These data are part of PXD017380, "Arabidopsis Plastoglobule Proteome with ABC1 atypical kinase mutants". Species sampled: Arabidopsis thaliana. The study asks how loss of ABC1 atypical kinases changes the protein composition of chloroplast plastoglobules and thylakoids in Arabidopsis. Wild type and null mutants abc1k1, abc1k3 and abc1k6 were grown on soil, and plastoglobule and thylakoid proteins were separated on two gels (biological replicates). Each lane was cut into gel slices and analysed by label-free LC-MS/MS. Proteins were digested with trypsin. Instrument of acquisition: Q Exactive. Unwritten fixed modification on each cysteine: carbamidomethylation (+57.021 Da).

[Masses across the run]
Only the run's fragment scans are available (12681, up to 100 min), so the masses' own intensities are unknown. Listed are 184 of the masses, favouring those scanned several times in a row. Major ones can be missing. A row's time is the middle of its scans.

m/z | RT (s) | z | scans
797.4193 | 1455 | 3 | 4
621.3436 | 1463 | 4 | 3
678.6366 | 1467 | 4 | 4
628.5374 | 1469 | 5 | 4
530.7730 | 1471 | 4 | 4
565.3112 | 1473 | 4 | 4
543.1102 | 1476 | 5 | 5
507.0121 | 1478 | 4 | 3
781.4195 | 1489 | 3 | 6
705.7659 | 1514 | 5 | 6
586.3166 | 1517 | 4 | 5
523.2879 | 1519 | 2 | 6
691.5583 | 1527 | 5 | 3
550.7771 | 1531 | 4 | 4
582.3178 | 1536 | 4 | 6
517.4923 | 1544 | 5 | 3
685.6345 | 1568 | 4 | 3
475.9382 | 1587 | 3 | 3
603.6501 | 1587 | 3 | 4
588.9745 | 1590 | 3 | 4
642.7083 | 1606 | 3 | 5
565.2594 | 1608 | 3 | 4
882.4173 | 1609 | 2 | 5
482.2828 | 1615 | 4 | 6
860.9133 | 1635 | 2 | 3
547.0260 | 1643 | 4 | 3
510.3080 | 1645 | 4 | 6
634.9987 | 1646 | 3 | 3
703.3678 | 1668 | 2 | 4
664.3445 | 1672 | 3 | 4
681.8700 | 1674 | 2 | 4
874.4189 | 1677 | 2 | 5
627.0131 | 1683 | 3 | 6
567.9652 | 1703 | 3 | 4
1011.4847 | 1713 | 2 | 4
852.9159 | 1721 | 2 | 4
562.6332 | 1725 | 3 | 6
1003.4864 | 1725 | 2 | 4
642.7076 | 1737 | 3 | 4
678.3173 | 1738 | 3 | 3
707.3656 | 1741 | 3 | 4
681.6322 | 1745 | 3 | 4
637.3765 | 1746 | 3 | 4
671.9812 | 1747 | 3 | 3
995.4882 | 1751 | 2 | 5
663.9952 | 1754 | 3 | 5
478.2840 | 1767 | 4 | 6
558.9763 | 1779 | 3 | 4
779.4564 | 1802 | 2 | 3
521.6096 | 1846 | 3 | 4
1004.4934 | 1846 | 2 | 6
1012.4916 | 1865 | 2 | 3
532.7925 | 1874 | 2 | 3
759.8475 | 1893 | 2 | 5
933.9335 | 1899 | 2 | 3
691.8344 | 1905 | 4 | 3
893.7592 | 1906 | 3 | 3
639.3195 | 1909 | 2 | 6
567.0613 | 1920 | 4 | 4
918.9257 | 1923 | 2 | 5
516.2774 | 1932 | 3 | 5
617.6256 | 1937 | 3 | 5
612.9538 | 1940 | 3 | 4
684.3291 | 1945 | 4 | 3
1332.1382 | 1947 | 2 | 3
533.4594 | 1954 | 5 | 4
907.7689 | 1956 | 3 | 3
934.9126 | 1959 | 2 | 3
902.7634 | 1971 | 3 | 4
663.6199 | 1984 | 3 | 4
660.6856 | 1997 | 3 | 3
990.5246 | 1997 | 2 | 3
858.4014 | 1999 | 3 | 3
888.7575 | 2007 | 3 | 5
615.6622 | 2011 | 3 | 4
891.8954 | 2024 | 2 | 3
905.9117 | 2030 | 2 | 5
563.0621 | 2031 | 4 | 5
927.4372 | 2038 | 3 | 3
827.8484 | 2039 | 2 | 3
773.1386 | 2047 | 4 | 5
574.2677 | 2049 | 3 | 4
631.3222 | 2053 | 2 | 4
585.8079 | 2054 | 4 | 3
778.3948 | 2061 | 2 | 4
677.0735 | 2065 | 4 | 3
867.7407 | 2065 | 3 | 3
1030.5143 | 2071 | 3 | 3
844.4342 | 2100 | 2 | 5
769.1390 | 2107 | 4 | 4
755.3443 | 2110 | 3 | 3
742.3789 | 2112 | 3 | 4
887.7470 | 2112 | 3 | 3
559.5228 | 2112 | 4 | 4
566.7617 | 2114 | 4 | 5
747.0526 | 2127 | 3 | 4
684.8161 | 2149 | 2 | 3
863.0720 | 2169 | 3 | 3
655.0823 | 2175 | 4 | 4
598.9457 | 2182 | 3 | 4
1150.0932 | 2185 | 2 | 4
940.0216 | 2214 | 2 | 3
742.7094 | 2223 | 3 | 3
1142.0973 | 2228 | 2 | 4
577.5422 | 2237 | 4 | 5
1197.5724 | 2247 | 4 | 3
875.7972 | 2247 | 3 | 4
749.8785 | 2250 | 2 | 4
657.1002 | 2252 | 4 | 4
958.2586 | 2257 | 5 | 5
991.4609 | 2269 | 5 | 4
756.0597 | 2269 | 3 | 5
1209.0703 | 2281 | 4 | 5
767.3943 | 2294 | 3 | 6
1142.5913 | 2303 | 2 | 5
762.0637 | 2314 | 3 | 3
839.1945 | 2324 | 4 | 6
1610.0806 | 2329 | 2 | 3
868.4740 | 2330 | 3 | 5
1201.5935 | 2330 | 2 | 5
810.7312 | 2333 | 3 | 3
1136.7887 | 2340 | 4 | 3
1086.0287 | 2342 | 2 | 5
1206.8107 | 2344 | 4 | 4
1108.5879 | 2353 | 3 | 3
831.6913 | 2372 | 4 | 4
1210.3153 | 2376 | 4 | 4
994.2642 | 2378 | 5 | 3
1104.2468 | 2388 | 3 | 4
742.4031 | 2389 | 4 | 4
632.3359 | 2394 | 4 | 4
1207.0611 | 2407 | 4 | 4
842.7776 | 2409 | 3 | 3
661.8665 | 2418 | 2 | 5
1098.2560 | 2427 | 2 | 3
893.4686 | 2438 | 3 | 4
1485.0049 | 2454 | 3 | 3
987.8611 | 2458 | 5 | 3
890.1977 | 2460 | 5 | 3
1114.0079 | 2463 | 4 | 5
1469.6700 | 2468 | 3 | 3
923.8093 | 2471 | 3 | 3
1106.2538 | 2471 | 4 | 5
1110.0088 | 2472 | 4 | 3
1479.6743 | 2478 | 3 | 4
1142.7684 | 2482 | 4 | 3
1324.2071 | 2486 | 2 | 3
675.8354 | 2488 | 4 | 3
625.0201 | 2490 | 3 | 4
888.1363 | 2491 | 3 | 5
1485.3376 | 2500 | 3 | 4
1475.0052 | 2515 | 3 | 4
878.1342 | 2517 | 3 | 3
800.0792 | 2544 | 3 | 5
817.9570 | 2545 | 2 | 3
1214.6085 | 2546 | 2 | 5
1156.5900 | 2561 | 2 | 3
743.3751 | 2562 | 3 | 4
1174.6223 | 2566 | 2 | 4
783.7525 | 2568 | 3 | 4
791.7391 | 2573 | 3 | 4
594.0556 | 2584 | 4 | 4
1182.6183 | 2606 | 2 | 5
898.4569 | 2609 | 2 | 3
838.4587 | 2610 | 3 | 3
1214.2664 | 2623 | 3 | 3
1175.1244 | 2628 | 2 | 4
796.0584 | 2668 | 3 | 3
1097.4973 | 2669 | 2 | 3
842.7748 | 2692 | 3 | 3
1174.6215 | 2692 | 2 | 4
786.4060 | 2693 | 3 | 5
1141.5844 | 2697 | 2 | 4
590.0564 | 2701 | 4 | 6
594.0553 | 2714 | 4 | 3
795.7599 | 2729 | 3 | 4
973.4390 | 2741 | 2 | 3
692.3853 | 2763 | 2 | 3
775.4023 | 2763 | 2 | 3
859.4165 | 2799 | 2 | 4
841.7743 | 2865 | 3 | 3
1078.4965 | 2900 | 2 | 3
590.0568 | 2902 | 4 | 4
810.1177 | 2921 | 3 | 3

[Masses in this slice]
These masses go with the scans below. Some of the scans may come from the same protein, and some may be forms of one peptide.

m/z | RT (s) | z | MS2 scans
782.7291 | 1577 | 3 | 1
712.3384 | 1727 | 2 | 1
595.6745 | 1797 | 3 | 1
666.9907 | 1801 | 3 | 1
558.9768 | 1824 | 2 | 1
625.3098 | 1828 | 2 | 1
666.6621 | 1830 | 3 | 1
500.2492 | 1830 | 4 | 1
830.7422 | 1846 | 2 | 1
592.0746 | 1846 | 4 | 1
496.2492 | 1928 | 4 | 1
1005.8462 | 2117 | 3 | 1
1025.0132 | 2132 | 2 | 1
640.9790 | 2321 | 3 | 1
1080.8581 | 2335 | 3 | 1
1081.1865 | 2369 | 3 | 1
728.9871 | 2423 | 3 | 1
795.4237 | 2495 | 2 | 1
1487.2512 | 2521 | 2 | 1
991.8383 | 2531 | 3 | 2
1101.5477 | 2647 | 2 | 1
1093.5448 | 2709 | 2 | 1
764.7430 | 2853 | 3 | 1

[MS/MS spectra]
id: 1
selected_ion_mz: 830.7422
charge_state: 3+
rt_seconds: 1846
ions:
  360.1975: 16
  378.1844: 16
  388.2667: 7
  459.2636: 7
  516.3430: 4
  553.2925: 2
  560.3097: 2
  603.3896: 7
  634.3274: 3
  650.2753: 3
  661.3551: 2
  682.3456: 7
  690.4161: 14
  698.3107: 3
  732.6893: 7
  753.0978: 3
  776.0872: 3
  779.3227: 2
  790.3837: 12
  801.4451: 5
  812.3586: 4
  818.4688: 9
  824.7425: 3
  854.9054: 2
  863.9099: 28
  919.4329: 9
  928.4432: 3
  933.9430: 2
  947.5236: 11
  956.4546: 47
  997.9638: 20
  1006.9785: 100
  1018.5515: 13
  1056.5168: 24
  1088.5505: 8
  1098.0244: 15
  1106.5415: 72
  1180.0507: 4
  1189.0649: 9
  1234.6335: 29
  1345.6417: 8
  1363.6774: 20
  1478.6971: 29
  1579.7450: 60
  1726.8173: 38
Peptide: LYTVTGQFTDEESAEQSSKIQK with an M+1 precursor - 0.99
Source protein: PsbP domain-containing protein 3, chloroplastic (PPD3, Q9S720)
Peak labels:
b3-18 360.1975
b4-18 459.2636
y4 516.3430
y10^2 553.2925
b5-18 560.3097
y5 603.3896
y12^2 682.3456
y6 690.4161
y14^2 790.3837
y7-17 801.4451
y7 818.4688
parent-17^3 824.7425
y15-18^2 854.9054
y15^2 863.9099
y16-17^2 919.4329
y8 947.5236
y17^2 956.4546
y18-18^2 997.9638
y18^2 1006.9785
y9 1018.5515
y19^2 1056.5168
y10-17 1088.5505
y20-18^2 1098.0244
y21-17^2 1180.0507
y11 1234.6335
y12-18 1345.6417
y12 1363.6774
y13 1478.6971
y14 1579.7450
y15 1726.8173

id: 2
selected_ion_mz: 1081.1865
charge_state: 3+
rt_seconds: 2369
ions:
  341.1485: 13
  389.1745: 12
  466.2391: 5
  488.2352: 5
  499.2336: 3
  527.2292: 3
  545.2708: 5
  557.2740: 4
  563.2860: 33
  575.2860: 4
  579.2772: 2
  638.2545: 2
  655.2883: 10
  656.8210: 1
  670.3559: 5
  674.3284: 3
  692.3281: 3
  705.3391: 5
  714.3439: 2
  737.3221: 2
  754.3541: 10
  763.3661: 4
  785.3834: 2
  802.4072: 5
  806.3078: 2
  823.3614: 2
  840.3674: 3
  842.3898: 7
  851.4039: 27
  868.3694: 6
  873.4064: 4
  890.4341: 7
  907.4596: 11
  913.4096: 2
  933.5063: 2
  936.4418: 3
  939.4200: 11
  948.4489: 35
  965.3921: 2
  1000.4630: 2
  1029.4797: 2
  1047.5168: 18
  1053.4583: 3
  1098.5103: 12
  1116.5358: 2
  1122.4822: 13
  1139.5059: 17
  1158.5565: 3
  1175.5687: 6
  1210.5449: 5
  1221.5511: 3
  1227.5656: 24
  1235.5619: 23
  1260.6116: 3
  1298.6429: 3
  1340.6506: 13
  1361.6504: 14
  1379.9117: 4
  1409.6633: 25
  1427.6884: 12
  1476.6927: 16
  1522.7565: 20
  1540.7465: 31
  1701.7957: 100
Peptide: VYTDETNKFEISIPQDWQVGQAEPN(deam)GFK - 0.95
Source protein: PsbP domain-containing protein 3, chloroplastic (PPD3, Q9S720)
Peak labels:
int. PQD 341.1485
y4 466.2391
int. PQDW 527.2292
y5 563.2860
y11-18^2 579.2772
int. PQDWQ 655.2883
y6-18 674.3284
y6 692.3281
b12-18^2 705.3391
b12^2 714.3439
int. PQDWQV 754.3541
y7 763.3661
b7-17 806.3078
b7 823.3614
y15-18^2 842.3898
y15^2 851.4039
y8-18 873.4064
y9 948.4489
y10 1047.5168
b9 1098.5103
y11-17 1158.5565
y11 1175.5687
b10-17 1210.5449
b10 1227.5656
b11 1340.6506
y12 1361.6504
b12-18 1409.6633
b12 1427.6884
y13 1476.6927
b13-18 1522.7565
b13 1540.7465
y15 1701.7957

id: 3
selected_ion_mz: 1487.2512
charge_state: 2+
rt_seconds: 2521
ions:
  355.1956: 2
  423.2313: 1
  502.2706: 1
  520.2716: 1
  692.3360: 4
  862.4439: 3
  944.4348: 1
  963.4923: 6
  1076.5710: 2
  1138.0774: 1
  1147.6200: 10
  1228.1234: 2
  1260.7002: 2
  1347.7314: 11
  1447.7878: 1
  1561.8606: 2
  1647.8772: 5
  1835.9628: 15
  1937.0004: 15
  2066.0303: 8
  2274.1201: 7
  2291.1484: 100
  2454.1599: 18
Peptide: SITAFYPQETSTSNVSIAITGLGPDFTR - 0.99
Source protein: PsbP domain-containing protein 3, chloroplastic (PPD3, Q9S720)
Peak labels:
b4-18 355.1956
y3 423.2313
b5-18 502.2706
b5 520.2716
y6 692.3360
y8 862.4439
y9 963.4923
y10 1076.5710
y11 1147.6200
y12 1260.7002
y13 1347.7314
y16 1647.8772
y18 1835.9628
y19 1937.0004
y20 2066.0303
y22-17 2274.1201
y22 2291.1484

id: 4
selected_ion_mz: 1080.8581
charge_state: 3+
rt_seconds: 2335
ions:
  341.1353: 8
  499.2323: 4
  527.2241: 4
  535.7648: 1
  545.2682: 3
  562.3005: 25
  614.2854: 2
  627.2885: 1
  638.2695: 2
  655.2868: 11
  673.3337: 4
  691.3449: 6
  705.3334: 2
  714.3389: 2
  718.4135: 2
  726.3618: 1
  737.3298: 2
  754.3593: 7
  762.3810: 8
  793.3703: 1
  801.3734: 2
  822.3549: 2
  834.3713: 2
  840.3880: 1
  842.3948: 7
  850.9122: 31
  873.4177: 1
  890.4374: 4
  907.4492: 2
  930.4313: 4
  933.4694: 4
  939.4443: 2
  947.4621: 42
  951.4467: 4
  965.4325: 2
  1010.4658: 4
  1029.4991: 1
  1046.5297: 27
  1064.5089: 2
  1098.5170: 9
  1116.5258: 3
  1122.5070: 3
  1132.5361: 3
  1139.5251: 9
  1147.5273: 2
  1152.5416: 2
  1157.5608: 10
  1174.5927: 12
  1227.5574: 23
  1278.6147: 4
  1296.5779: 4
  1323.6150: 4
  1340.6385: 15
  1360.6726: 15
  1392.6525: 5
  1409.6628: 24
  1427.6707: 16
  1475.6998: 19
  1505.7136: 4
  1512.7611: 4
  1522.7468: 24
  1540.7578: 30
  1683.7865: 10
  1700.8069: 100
Relative to scan 2, this peptide measures about 0.99 Da lighter. Shared peaks include that scan's b9, b10, b11, b12, b12^2 and b13. Shifted by that mass: that scan's y5 to 562.3005, y6 to 691.3449, y7 to 762.3810, y9 to 947.4621, y10 to 1046.5297.
Peptide: VYTDETNKFEISIPQDWQVGQAEPNGFK - 0.99
Source protein: PsbP domain-containing protein 3, chloroplastic (PPD3, Q9S720)
Peak labels:
int. PQDW 527.2241
y5-17 545.2682
y5 562.3005
b10^2 614.2854
int. PQDWQ 655.2868
y6-18 673.3337
y6 691.3449
b12-18^2 705.3334
b12^2 714.3389
int. PQDWQV 754.3593
y7 762.3810
y14-18^2 793.3703
y15-17^2 842.3948
y15^2 850.9122
y8-17 873.4177
y8 890.4374
y16^2 907.4492
y9-17 930.4313
y9 947.4621
b8 951.4467
y10-17 1029.4991
y10 1046.5297
b9 1098.5170
y11-17 1157.5608
y11 1174.5927
b10 1227.5574
b11-17 1323.6150
b11 1340.6385
y12 1360.6726
b12-18 1409.6628
b12 1427.6707
y13 1475.6998
a13 1512.7611
b13-18 1522.7468
b13 1540.7578
y15-17 1683.7865
y15 1700.8069

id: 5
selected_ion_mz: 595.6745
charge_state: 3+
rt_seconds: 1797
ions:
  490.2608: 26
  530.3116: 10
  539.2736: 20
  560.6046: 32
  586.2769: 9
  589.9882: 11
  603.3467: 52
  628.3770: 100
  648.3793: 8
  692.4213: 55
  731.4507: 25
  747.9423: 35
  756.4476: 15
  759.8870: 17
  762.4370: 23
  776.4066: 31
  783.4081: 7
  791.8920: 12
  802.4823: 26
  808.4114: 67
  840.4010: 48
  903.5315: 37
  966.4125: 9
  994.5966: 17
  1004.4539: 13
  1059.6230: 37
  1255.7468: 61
Peptide: SWQKPVGVTAKLIDSR - 0.99
Source protein: PsbP domain-containing protein 3, chloroplastic (PPD3, Q9S720)
Peak labels:
y4 490.2608
y10^2 530.3116
parent-17^3 589.9882
y5 603.3467
y12^2 628.3770
b12^2 648.3793
y13^2 692.4213
y6 731.4507
y14-17^2 747.9423
y14^2 756.4476
b14^2 762.4370
b7 783.4081
y7 802.4823
y8 903.5315
y10 1059.6230
y12 1255.7468

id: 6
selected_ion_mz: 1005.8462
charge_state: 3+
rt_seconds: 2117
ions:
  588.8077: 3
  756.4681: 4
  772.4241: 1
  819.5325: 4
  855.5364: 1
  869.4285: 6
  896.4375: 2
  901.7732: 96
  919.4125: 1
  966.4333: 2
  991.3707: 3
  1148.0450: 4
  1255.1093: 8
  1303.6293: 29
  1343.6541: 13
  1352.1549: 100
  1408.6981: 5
Peptide: VVIPPSQGYQNTSQEPLPPNFFDRQR with an M+1 precursor - 0.60
Source protein: Peptidyl-prolyl cis-trans isomerase FKBP17-1, chloroplastic (FKBP17-1, O81864), if the peptide is right
Peak labels:
y9^2 588.8077
y23^3 901.7732
y21^2 1255.1093
y22^2 1303.6293
y23-17^2 1343.6541
y23^2 1352.1549
y24^2 1408.6981

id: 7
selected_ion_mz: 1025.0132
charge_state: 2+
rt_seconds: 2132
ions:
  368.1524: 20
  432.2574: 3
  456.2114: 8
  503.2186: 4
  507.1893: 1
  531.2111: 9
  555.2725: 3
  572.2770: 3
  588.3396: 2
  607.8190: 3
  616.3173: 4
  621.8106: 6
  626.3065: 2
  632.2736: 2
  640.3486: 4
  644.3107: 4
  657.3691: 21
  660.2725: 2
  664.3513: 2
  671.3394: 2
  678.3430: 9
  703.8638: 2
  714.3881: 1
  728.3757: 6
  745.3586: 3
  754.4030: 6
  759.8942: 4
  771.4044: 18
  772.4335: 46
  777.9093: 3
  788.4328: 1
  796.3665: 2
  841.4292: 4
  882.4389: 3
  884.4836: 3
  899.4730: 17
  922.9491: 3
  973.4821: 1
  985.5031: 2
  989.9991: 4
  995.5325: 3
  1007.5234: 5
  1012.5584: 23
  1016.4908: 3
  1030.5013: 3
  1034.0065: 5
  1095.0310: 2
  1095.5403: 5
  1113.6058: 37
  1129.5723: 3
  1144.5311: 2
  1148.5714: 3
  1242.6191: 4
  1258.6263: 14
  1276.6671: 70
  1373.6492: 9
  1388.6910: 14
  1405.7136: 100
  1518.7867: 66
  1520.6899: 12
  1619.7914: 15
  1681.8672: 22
Peptide: GFYYIEYTLQNPGEARK - 0.99
Source protein: PsbP domain-containing protein 3, chloroplastic (PPD3, Q9S720)
Peak labels:
a5 616.3173
b5-18 626.3065
y6-17 640.3486
b5 644.3107
y6 657.3691
y13^2 759.8942
y7 771.4044
y14^2 841.4292
y8-17 882.4389
y8 899.4730
y15^2 922.9491
y9-17 995.5325
y9 1012.5584
parent-17^2 1016.4908
y10 1113.6058
y11 1276.6671
y12-17 1388.6910
y12 1405.7136
y13 1518.7867
y14 1681.8672
Further peaks fit a co-eluting peptide: IVFKNNAGYPHNVVFDEDEIPSGVDVAK [z=3] - y6 588.3396, y11 1129.5723, y12 1258.6263, y13 1373.6492, y15 1619.7914

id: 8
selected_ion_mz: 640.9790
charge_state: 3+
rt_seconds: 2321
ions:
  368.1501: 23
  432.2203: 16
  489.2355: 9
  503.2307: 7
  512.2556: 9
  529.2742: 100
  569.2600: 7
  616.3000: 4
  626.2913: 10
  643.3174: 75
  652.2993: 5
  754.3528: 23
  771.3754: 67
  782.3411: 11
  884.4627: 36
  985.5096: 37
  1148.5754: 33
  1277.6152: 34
Compared with scan 7, this peptide measures about 128.10 Da lighter. Moved by the same mass: that scan's y6 to 529.2742 (y5 here), y7 to 643.3174 (y6 here), y8 to 771.3754 (y7 here), y9 to 884.4627 (y8 here), y10 to 985.5096 (y9 here).
Peptide: GFYYIEYTLQNPGEAR - 0.99
Source protein: PsbP domain-containing protein 3, chloroplastic (PPD3, Q9S720)
Peak labels:
y4 432.2203
y5 529.2742
int. YYIE 569.2600
y6 643.3174
y7-17 754.3528
y7 771.3754
y8 884.4627
y9 985.5096
y10 1148.5754
y11 1277.6152

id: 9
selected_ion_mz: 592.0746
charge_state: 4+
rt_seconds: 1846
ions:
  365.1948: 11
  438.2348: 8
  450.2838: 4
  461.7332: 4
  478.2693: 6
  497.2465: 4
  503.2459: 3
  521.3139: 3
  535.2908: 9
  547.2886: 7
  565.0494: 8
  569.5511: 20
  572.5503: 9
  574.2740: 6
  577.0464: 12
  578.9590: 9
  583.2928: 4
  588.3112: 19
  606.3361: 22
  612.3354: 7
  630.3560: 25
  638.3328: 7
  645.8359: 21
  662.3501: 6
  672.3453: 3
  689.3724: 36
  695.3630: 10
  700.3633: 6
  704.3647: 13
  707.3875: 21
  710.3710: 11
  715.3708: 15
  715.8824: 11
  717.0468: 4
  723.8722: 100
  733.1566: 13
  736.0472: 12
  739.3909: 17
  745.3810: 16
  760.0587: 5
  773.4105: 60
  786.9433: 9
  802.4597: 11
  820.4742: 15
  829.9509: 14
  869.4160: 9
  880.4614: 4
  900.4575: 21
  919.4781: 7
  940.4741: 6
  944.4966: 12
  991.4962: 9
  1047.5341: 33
Peptide: IHNIGATLVGVDKFGNKYYQK - 0.99
Source protein: Probable NADH dehydrogenase [ubiquinone] 1 alpha subcomplex subunit 12 (At3g03100, Q9M9M9)
Peak labels:
b3 365.1948
y3 438.2348
a4 450.2838
b4 478.2693
b5 535.2908
y9^2 588.3112
b6 606.3361
y10^2 645.8359
b7-18 689.3724
y11^2 695.3630
b7 707.3875
y12-17^2 715.3708
y12^2 723.8722
y13^2 773.4105
b8-18 802.4597
b8 820.4742
y14^2 829.9509
y15^2 880.4614
y7 900.4575
y17^2 944.4966
y8 1047.5341

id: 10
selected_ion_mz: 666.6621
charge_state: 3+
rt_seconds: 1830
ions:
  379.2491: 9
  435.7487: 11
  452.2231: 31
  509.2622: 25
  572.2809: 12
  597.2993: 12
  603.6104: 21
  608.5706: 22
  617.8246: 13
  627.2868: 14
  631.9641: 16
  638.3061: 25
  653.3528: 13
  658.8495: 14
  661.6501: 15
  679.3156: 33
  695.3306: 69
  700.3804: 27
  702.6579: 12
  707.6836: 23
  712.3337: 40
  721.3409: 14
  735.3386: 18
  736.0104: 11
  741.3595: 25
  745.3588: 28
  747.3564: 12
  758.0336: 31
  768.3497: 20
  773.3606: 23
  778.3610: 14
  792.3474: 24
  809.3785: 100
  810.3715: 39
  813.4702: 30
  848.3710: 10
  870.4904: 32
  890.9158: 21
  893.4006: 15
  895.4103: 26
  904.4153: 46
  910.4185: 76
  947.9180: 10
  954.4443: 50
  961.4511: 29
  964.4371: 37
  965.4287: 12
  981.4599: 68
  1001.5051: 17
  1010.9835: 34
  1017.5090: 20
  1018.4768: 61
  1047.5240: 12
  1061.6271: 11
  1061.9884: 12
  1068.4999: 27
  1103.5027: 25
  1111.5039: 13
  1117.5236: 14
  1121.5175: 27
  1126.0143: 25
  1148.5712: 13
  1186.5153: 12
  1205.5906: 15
Peptide: KHLYSAIGM(ox)ATNGWYNR - 0.99
Source protein: PsbP domain-containing protein 3, chloroplastic (PPD3, Q9S720)
Peak labels:
b3 379.2491
b8^2 435.7487
y3 452.2231
b9^2 509.2622
y4 638.3061
y5 695.3306
b6 700.3804
y6-17 792.3474
y6 809.3785
y14^2 810.3715
b7 813.4702
b8 870.4904
y7-17 893.4006
y7 910.4185
y8-17 964.4371
y8 981.4599
b9 1017.5090
y10-64 1121.5175

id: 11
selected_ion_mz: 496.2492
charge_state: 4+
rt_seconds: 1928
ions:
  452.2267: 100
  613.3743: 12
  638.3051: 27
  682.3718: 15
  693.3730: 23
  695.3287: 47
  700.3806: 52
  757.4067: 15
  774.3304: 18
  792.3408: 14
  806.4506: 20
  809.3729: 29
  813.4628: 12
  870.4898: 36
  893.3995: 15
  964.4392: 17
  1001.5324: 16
Against scan 10, the neutral mass is about 16.00 Da lighter. Shared peaks include scan 10's b6, b7, b8, y3, y4, y5 and y6. Shifted by that mass: scan 10's b9 to 1001.5324.
Peptide: KHLYSAIGMATNGWYNR - 0.99
Source protein: PsbP domain-containing protein 3, chloroplastic (PPD3, Q9S720)
Peak labels:
y3 452.2267
y4 638.3051
b6-18 682.3718
y5 695.3287
b6 700.3806
y6-17 792.3408
y6 809.3729
b7 813.4628
b8 870.4898
y7-17 893.3995
y8-17 964.4392
b9 1001.5324

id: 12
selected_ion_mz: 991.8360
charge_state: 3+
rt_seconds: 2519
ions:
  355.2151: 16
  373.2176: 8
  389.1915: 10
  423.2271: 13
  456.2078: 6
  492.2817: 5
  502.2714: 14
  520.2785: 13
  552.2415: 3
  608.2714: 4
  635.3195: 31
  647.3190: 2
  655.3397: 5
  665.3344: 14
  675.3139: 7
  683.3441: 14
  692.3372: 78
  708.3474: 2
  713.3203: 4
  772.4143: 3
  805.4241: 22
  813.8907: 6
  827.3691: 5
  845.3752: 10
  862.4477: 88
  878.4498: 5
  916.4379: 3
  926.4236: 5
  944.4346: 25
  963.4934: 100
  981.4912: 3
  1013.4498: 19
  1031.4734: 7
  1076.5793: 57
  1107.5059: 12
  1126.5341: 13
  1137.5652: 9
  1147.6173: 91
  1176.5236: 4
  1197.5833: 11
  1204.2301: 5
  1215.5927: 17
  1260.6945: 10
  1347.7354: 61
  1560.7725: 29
Same neutral mass as scan 3, in a different charge state and at about the same time. Shared peaks include scan 3's b5, y6, y8, y9, y10, y11, y12 and y13.
Peptide: SITAFYPQETSTSNVSIAITGLGPDFTR - 0.90
Source protein: PsbP domain-containing protein 3, chloroplastic (PPD3, Q9S720)
Peak labels:
int. PQET 456.2078
a5 492.2817
b5-18 502.2714
b5 520.2785
y5 635.3195
b6-18 665.3344
y6-17 675.3139
b6 683.3441
y6 692.3372
y15-17^2 772.4143
y7 805.4241
y8 862.4477
y9 963.4934
y10 1076.5793
y22-17^2 1137.5652
y11 1147.6173
y12 1260.6945
y13 1347.7354

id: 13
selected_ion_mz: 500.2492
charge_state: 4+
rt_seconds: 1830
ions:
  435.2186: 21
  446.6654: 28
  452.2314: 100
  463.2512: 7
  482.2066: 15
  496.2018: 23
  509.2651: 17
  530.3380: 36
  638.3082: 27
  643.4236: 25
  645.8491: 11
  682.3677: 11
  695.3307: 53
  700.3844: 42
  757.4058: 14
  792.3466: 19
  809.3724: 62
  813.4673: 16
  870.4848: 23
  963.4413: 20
The same neutral mass as scan 10, in a different charge state and at about the same time. Shared peaks include that scan's b6, b7, b8, b9^2, y3, y4, y5 and y6.
Peptide: KHLYSAIGM(ox)ATNGWYNR - 0.99
Source protein: PsbP domain-containing protein 3, chloroplastic (PPD3, Q9S720)
Peak labels:
b12^3 435.2186
y3 452.2314
b9^2 509.2651
y4 638.3082
b6-18 682.3677
y5 695.3307
b6 700.3844
y6-17 792.3466
y6 809.3724
b7 813.4673
b8 870.4848
y8-18 963.4413

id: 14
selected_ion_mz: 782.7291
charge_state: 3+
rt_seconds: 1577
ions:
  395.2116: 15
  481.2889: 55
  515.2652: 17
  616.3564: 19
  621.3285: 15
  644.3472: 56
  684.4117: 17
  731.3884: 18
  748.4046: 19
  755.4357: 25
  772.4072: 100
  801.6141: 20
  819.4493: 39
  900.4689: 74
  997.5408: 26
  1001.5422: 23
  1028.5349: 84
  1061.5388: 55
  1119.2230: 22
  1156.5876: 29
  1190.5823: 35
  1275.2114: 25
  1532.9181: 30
Peptide: RPLNYQQQQENQAQNM(ox)LVK - 0.99
Source protein: Cyclin-dependent kinases regulatory subunit 1 (CKS1, O23249)
Peak labels:
b4 481.2889
a5 616.3564
b5 644.3472
y6-17 731.3884
y6 748.4046
b6 772.4072
y7 819.4493
b7 900.4689
y9-64 997.5408
b8 1028.5349
y9 1061.5388
b9 1156.5876
y10 1190.5823

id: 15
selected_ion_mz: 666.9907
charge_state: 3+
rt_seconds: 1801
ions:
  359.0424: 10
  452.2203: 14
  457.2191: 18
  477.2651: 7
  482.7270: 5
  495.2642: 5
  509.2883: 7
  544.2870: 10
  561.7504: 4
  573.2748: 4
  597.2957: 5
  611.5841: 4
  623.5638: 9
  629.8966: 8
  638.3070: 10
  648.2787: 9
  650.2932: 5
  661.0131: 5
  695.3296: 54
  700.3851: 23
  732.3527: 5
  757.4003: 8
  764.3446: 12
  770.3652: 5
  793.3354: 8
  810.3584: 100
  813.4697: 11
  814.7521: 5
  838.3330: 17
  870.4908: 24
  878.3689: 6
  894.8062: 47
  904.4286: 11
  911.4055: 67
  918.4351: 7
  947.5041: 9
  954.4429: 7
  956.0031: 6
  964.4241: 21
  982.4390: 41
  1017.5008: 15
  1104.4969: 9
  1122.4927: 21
Compared with scan 13, this peptide measures about 0.98 Da heavier. The peaks in common include that scan's b6, b7, b8, y3, y4 and y5. Shifted by that mass: that scan's y6 to 810.3584.
Peptide: KHLYSAIGM(ox)ATN(deam)GWYNR - 0.99
Source protein: PsbP domain-containing protein 3, chloroplastic (PPD3, Q9S720)
Peak labels:
y3 452.2203
y8-18^2 482.7270
y4 638.3070
y11^2 650.2932
y5 695.3296
b6 700.3851
y6-17 793.3354
y6 810.3584
b7 813.4697
b8 870.4908
b16-17^2 904.4286
y7 911.4055
y8-18 964.4241
y8 982.4390
b9 1017.5008

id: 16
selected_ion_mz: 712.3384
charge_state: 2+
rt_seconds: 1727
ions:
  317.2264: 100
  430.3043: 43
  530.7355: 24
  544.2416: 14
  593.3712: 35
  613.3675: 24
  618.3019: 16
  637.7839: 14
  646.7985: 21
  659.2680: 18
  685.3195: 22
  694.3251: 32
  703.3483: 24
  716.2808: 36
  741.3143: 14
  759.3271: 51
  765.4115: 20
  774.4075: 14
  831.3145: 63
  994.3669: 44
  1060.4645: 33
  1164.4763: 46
Peptide: IYDKDGDYIGIK, carrying an aluminium ion in place of three protons (+23.958 Da) at an undetermined site - 0.90
Source protein: PLAT domain-containing protein 1 (PLAT1, O65660)
Peak labels:
y4 430.3043
b4 544.2416
y5 593.3712
y11-18^2 646.7985
b5 659.2680
b6 716.2808
y7 765.4115
b7 831.3145
b8 994.3669
b10 1164.4763

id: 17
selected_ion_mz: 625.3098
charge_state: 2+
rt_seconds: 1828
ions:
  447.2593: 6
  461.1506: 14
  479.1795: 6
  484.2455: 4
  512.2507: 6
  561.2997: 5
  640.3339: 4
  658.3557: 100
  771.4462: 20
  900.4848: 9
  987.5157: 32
Peptide: DFSEIPNSGGVK - 0.99
Source protein: Peptidyl-prolyl cis-trans isomerase FKBP17-1, chloroplastic (FKBP17-1, O81864)
Peak labels:
y5 447.2593
b4 479.1795
int. PNSGGV 512.2507
y6 561.2997
y7 658.3557
y8 771.4462
y9 900.4848
y10 987.5157

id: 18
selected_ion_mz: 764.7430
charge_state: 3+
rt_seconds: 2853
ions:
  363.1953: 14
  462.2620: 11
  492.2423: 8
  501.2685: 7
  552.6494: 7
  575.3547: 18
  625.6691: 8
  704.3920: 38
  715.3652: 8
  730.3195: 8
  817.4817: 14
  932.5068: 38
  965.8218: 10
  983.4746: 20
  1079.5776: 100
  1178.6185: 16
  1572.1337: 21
Peptide: LANGEGSTLGTLVFDIELVSTR - 0.90
Source protein: Peptidyl-prolyl cis-trans isomerase FKBP17-1, chloroplastic (FKBP17-1, O81864)
Peak labels:
y3 363.1953
y4 462.2620
y5 575.3547
y6 704.3920
y7 817.4817
y8 932.5068
b11-18 983.4746
y9 1079.5776
y10 1178.6185

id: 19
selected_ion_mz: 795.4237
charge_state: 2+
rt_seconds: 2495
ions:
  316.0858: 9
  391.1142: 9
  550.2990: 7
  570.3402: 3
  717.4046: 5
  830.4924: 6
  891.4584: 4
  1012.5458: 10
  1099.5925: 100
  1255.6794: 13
Peptide: unknown

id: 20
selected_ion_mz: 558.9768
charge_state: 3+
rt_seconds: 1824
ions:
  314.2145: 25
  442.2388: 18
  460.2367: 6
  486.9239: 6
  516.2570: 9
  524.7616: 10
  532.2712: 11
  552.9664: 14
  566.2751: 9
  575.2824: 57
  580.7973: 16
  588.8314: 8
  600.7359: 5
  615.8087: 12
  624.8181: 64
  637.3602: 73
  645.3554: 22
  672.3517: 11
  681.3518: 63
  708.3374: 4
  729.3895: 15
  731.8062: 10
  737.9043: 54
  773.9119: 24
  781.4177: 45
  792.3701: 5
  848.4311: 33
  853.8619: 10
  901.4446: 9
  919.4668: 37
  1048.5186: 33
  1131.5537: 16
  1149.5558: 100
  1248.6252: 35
Peptide: LSLLVTEAYKDAHSK - 0.99
Source protein: Nucleoid-associated protein At4g30620, chloroplastic (At4g30620, Q9M098)
Peak labels:
y4 442.2388
y8^2 460.2367
y9^2 524.7616
parent-18^3 552.9664
y10-18^2 566.2751
y10^2 575.2824
y11-18^2 615.8087
y11^2 624.8181
y12-18^2 672.3517
y12^2 681.3518
y13-17^2 729.3895
y13^2 737.9043
y14^2 781.4177
y7 848.4311
y8 919.4668
y9 1048.5186
y10-18 1131.5537
y10 1149.5558
y11 1248.6252

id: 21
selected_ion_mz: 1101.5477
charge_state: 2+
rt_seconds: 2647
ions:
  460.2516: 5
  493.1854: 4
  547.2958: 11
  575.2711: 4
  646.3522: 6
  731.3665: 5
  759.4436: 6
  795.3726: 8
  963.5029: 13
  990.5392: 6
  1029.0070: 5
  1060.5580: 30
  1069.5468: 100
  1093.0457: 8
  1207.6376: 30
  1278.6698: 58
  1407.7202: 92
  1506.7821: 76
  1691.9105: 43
Peptide: M(ox)ESFGKVEAFAETLVSGLDR - 0.99
Source protein: PsbP domain-containing protein 3, chloroplastic (PPD3, Q9S720)
Peak labels:
y4 460.2516
y6 646.3522
y7 759.4436
b7 795.3726
y18^2 963.5029
y10 1060.5580
parent-64^2 1069.5468
y11 1207.6376
y12 1278.6698
y13 1407.7202
y14 1506.7821
y16 1691.9105

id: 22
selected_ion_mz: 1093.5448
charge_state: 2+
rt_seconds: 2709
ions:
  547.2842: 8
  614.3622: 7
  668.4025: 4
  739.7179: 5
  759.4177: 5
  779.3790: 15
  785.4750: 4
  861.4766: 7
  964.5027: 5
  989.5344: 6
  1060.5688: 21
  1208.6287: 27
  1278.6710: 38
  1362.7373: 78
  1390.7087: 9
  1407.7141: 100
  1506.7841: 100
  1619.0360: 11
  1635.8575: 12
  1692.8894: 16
Relative to scan 21, this peptide measures about 16.01 Da lighter. The peaks in common include scan 21's y10, y12, y13 and y14. Shifted by that mass: scan 21's b7 to 779.3790.
Peptide: MESFGKVEAFAETLVSGLDR - 0.90
Source protein: PsbP domain-containing protein 3, chloroplastic (PPD3, Q9S720)
Peak labels:
y5 547.2842
b7 779.3790
y9 989.5344
y10 1060.5688
y12 1278.6710
y13 1407.7141
y14 1506.7841

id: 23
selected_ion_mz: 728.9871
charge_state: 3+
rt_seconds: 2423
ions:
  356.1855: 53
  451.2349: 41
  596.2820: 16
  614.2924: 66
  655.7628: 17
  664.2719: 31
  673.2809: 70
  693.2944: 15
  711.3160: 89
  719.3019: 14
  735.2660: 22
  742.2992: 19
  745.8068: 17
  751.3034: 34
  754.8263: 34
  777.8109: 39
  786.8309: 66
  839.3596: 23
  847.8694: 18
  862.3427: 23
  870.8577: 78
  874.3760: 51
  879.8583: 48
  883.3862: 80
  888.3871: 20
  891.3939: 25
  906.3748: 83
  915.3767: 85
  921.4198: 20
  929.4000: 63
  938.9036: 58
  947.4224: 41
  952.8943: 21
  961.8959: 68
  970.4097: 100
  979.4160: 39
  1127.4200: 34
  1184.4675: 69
Peptide: NLQAWAGLM(ox)GPDYNYFER, carrying an aluminium ion in place of three protons (+23.958 Da) at an undetermined site - 0.85
Source protein: PLAT domain-containing protein 1 (PLAT1, O65660)
Peak labels:
y3 451.2349
b5-17 596.2820
y4 614.2924
y5-17 711.3160
y12-64^2 719.3019
y12-18^2 742.2992
y12^2 751.3034
y13-64^2 754.8263
y13-18^2 777.8109
y13^2 786.8309
y14-18^2 870.8577
y6-17 874.3760
y14^2 879.8583
y15-64^2 883.3862
y6 891.3939
y15-18^2 906.3748
y15^2 915.3767
y16-18^2 970.4097
y16^2 979.4160
y8 1127.4200
y9 1184.4675

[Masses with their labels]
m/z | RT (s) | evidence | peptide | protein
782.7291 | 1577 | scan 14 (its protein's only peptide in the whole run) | RPLNYQQQQENQAQNM(ox)LVK | CKS1 (rests on one peptide)
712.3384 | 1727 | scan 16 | IYDKDGDYIGIK plus an aluminium ion in place of three protons (+23.958 Da), site not determined | PLAT1
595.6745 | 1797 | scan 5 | SWQKPVGVTAKLIDSR | PPD3
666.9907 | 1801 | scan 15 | KHLYSAIGM(ox)ATN(deam)GWYNR | PPD3
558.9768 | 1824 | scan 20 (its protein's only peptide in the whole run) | LSLLVTEAYKDAHSK | At4g30620 (rests on one peptide)
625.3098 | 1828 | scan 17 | DFSEIPNSGGVK | FKBP17-1
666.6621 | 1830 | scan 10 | KHLYSAIGM(ox)ATNGWYNR | PPD3
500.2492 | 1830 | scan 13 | KHLYSAIGM(ox)ATNGWYNR | PPD3
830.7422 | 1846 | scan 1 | LYTVTGQFTDEESAEQSSKIQK with an M+1 precursor | PPD3
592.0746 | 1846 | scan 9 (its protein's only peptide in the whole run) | IHNIGATLVGVDKFGNKYYQK | At3g03100 (rests on one peptide)
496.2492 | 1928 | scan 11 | KHLYSAIGMATNGWYNR | PPD3
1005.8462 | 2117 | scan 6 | VVIPPSQGYQNTSQEPLPPNFFDRQR with an M+1 precursor (uncertain) | FKBP17-1, if the peptide is right
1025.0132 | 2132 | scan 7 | GFYYIEYTLQNPGEARK | PPD3
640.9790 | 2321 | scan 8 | GFYYIEYTLQNPGEAR | PPD3
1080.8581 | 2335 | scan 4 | VYTDETNKFEISIPQDWQVGQAEPNGFK | PPD3
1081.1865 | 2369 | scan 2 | VYTDETNKFEISIPQDWQVGQAEPN(deam)GFK | PPD3
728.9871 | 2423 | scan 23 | NLQAWAGLM(ox)GPDYNYFER, carrying an aluminium ion in place of three protons (+23.958 Da) at an undetermined site | PLAT1
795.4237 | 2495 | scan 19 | unlabelled | -
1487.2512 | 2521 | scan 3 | SITAFYPQETSTSNVSIAITGLGPDFTR | PPD3
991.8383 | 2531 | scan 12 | SITAFYPQETSTSNVSIAITGLGPDFTR | PPD3
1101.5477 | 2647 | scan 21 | M(ox)ESFGKVEAFAETLVSGLDR | PPD3
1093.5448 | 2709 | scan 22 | MESFGKVEAFAETLVSGLDR | PPD3
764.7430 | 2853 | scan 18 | LANGEGSTLGTLVFDIELVSTR | FKBP17-1

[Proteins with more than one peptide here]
- Scans 1, 2, 3, 4, 5, 7, 8, 10, 11, 12, 13, 15, 21 and 22: 8 peptides of PsbP domain-containing protein 3, chloroplastic (PPD3, Q9S720). These scans cover residues 90-181 and 185-239 of its 247 residues.
- Scans 16 and 23: 2 peptides of PLAT domain-containing protein 1 (PLAT1, O65660). These scans cover residues 53-82 of its 181 residues.
- Scans 17 and 18: 2 peptides of Peptidyl-prolyl cis-trans isomerase FKBP17-1, chloroplastic (FKBP17-1, O81864). These scans cover residues 79-90 and 204-225 of its 229 residues. Scan 6 may belong here too.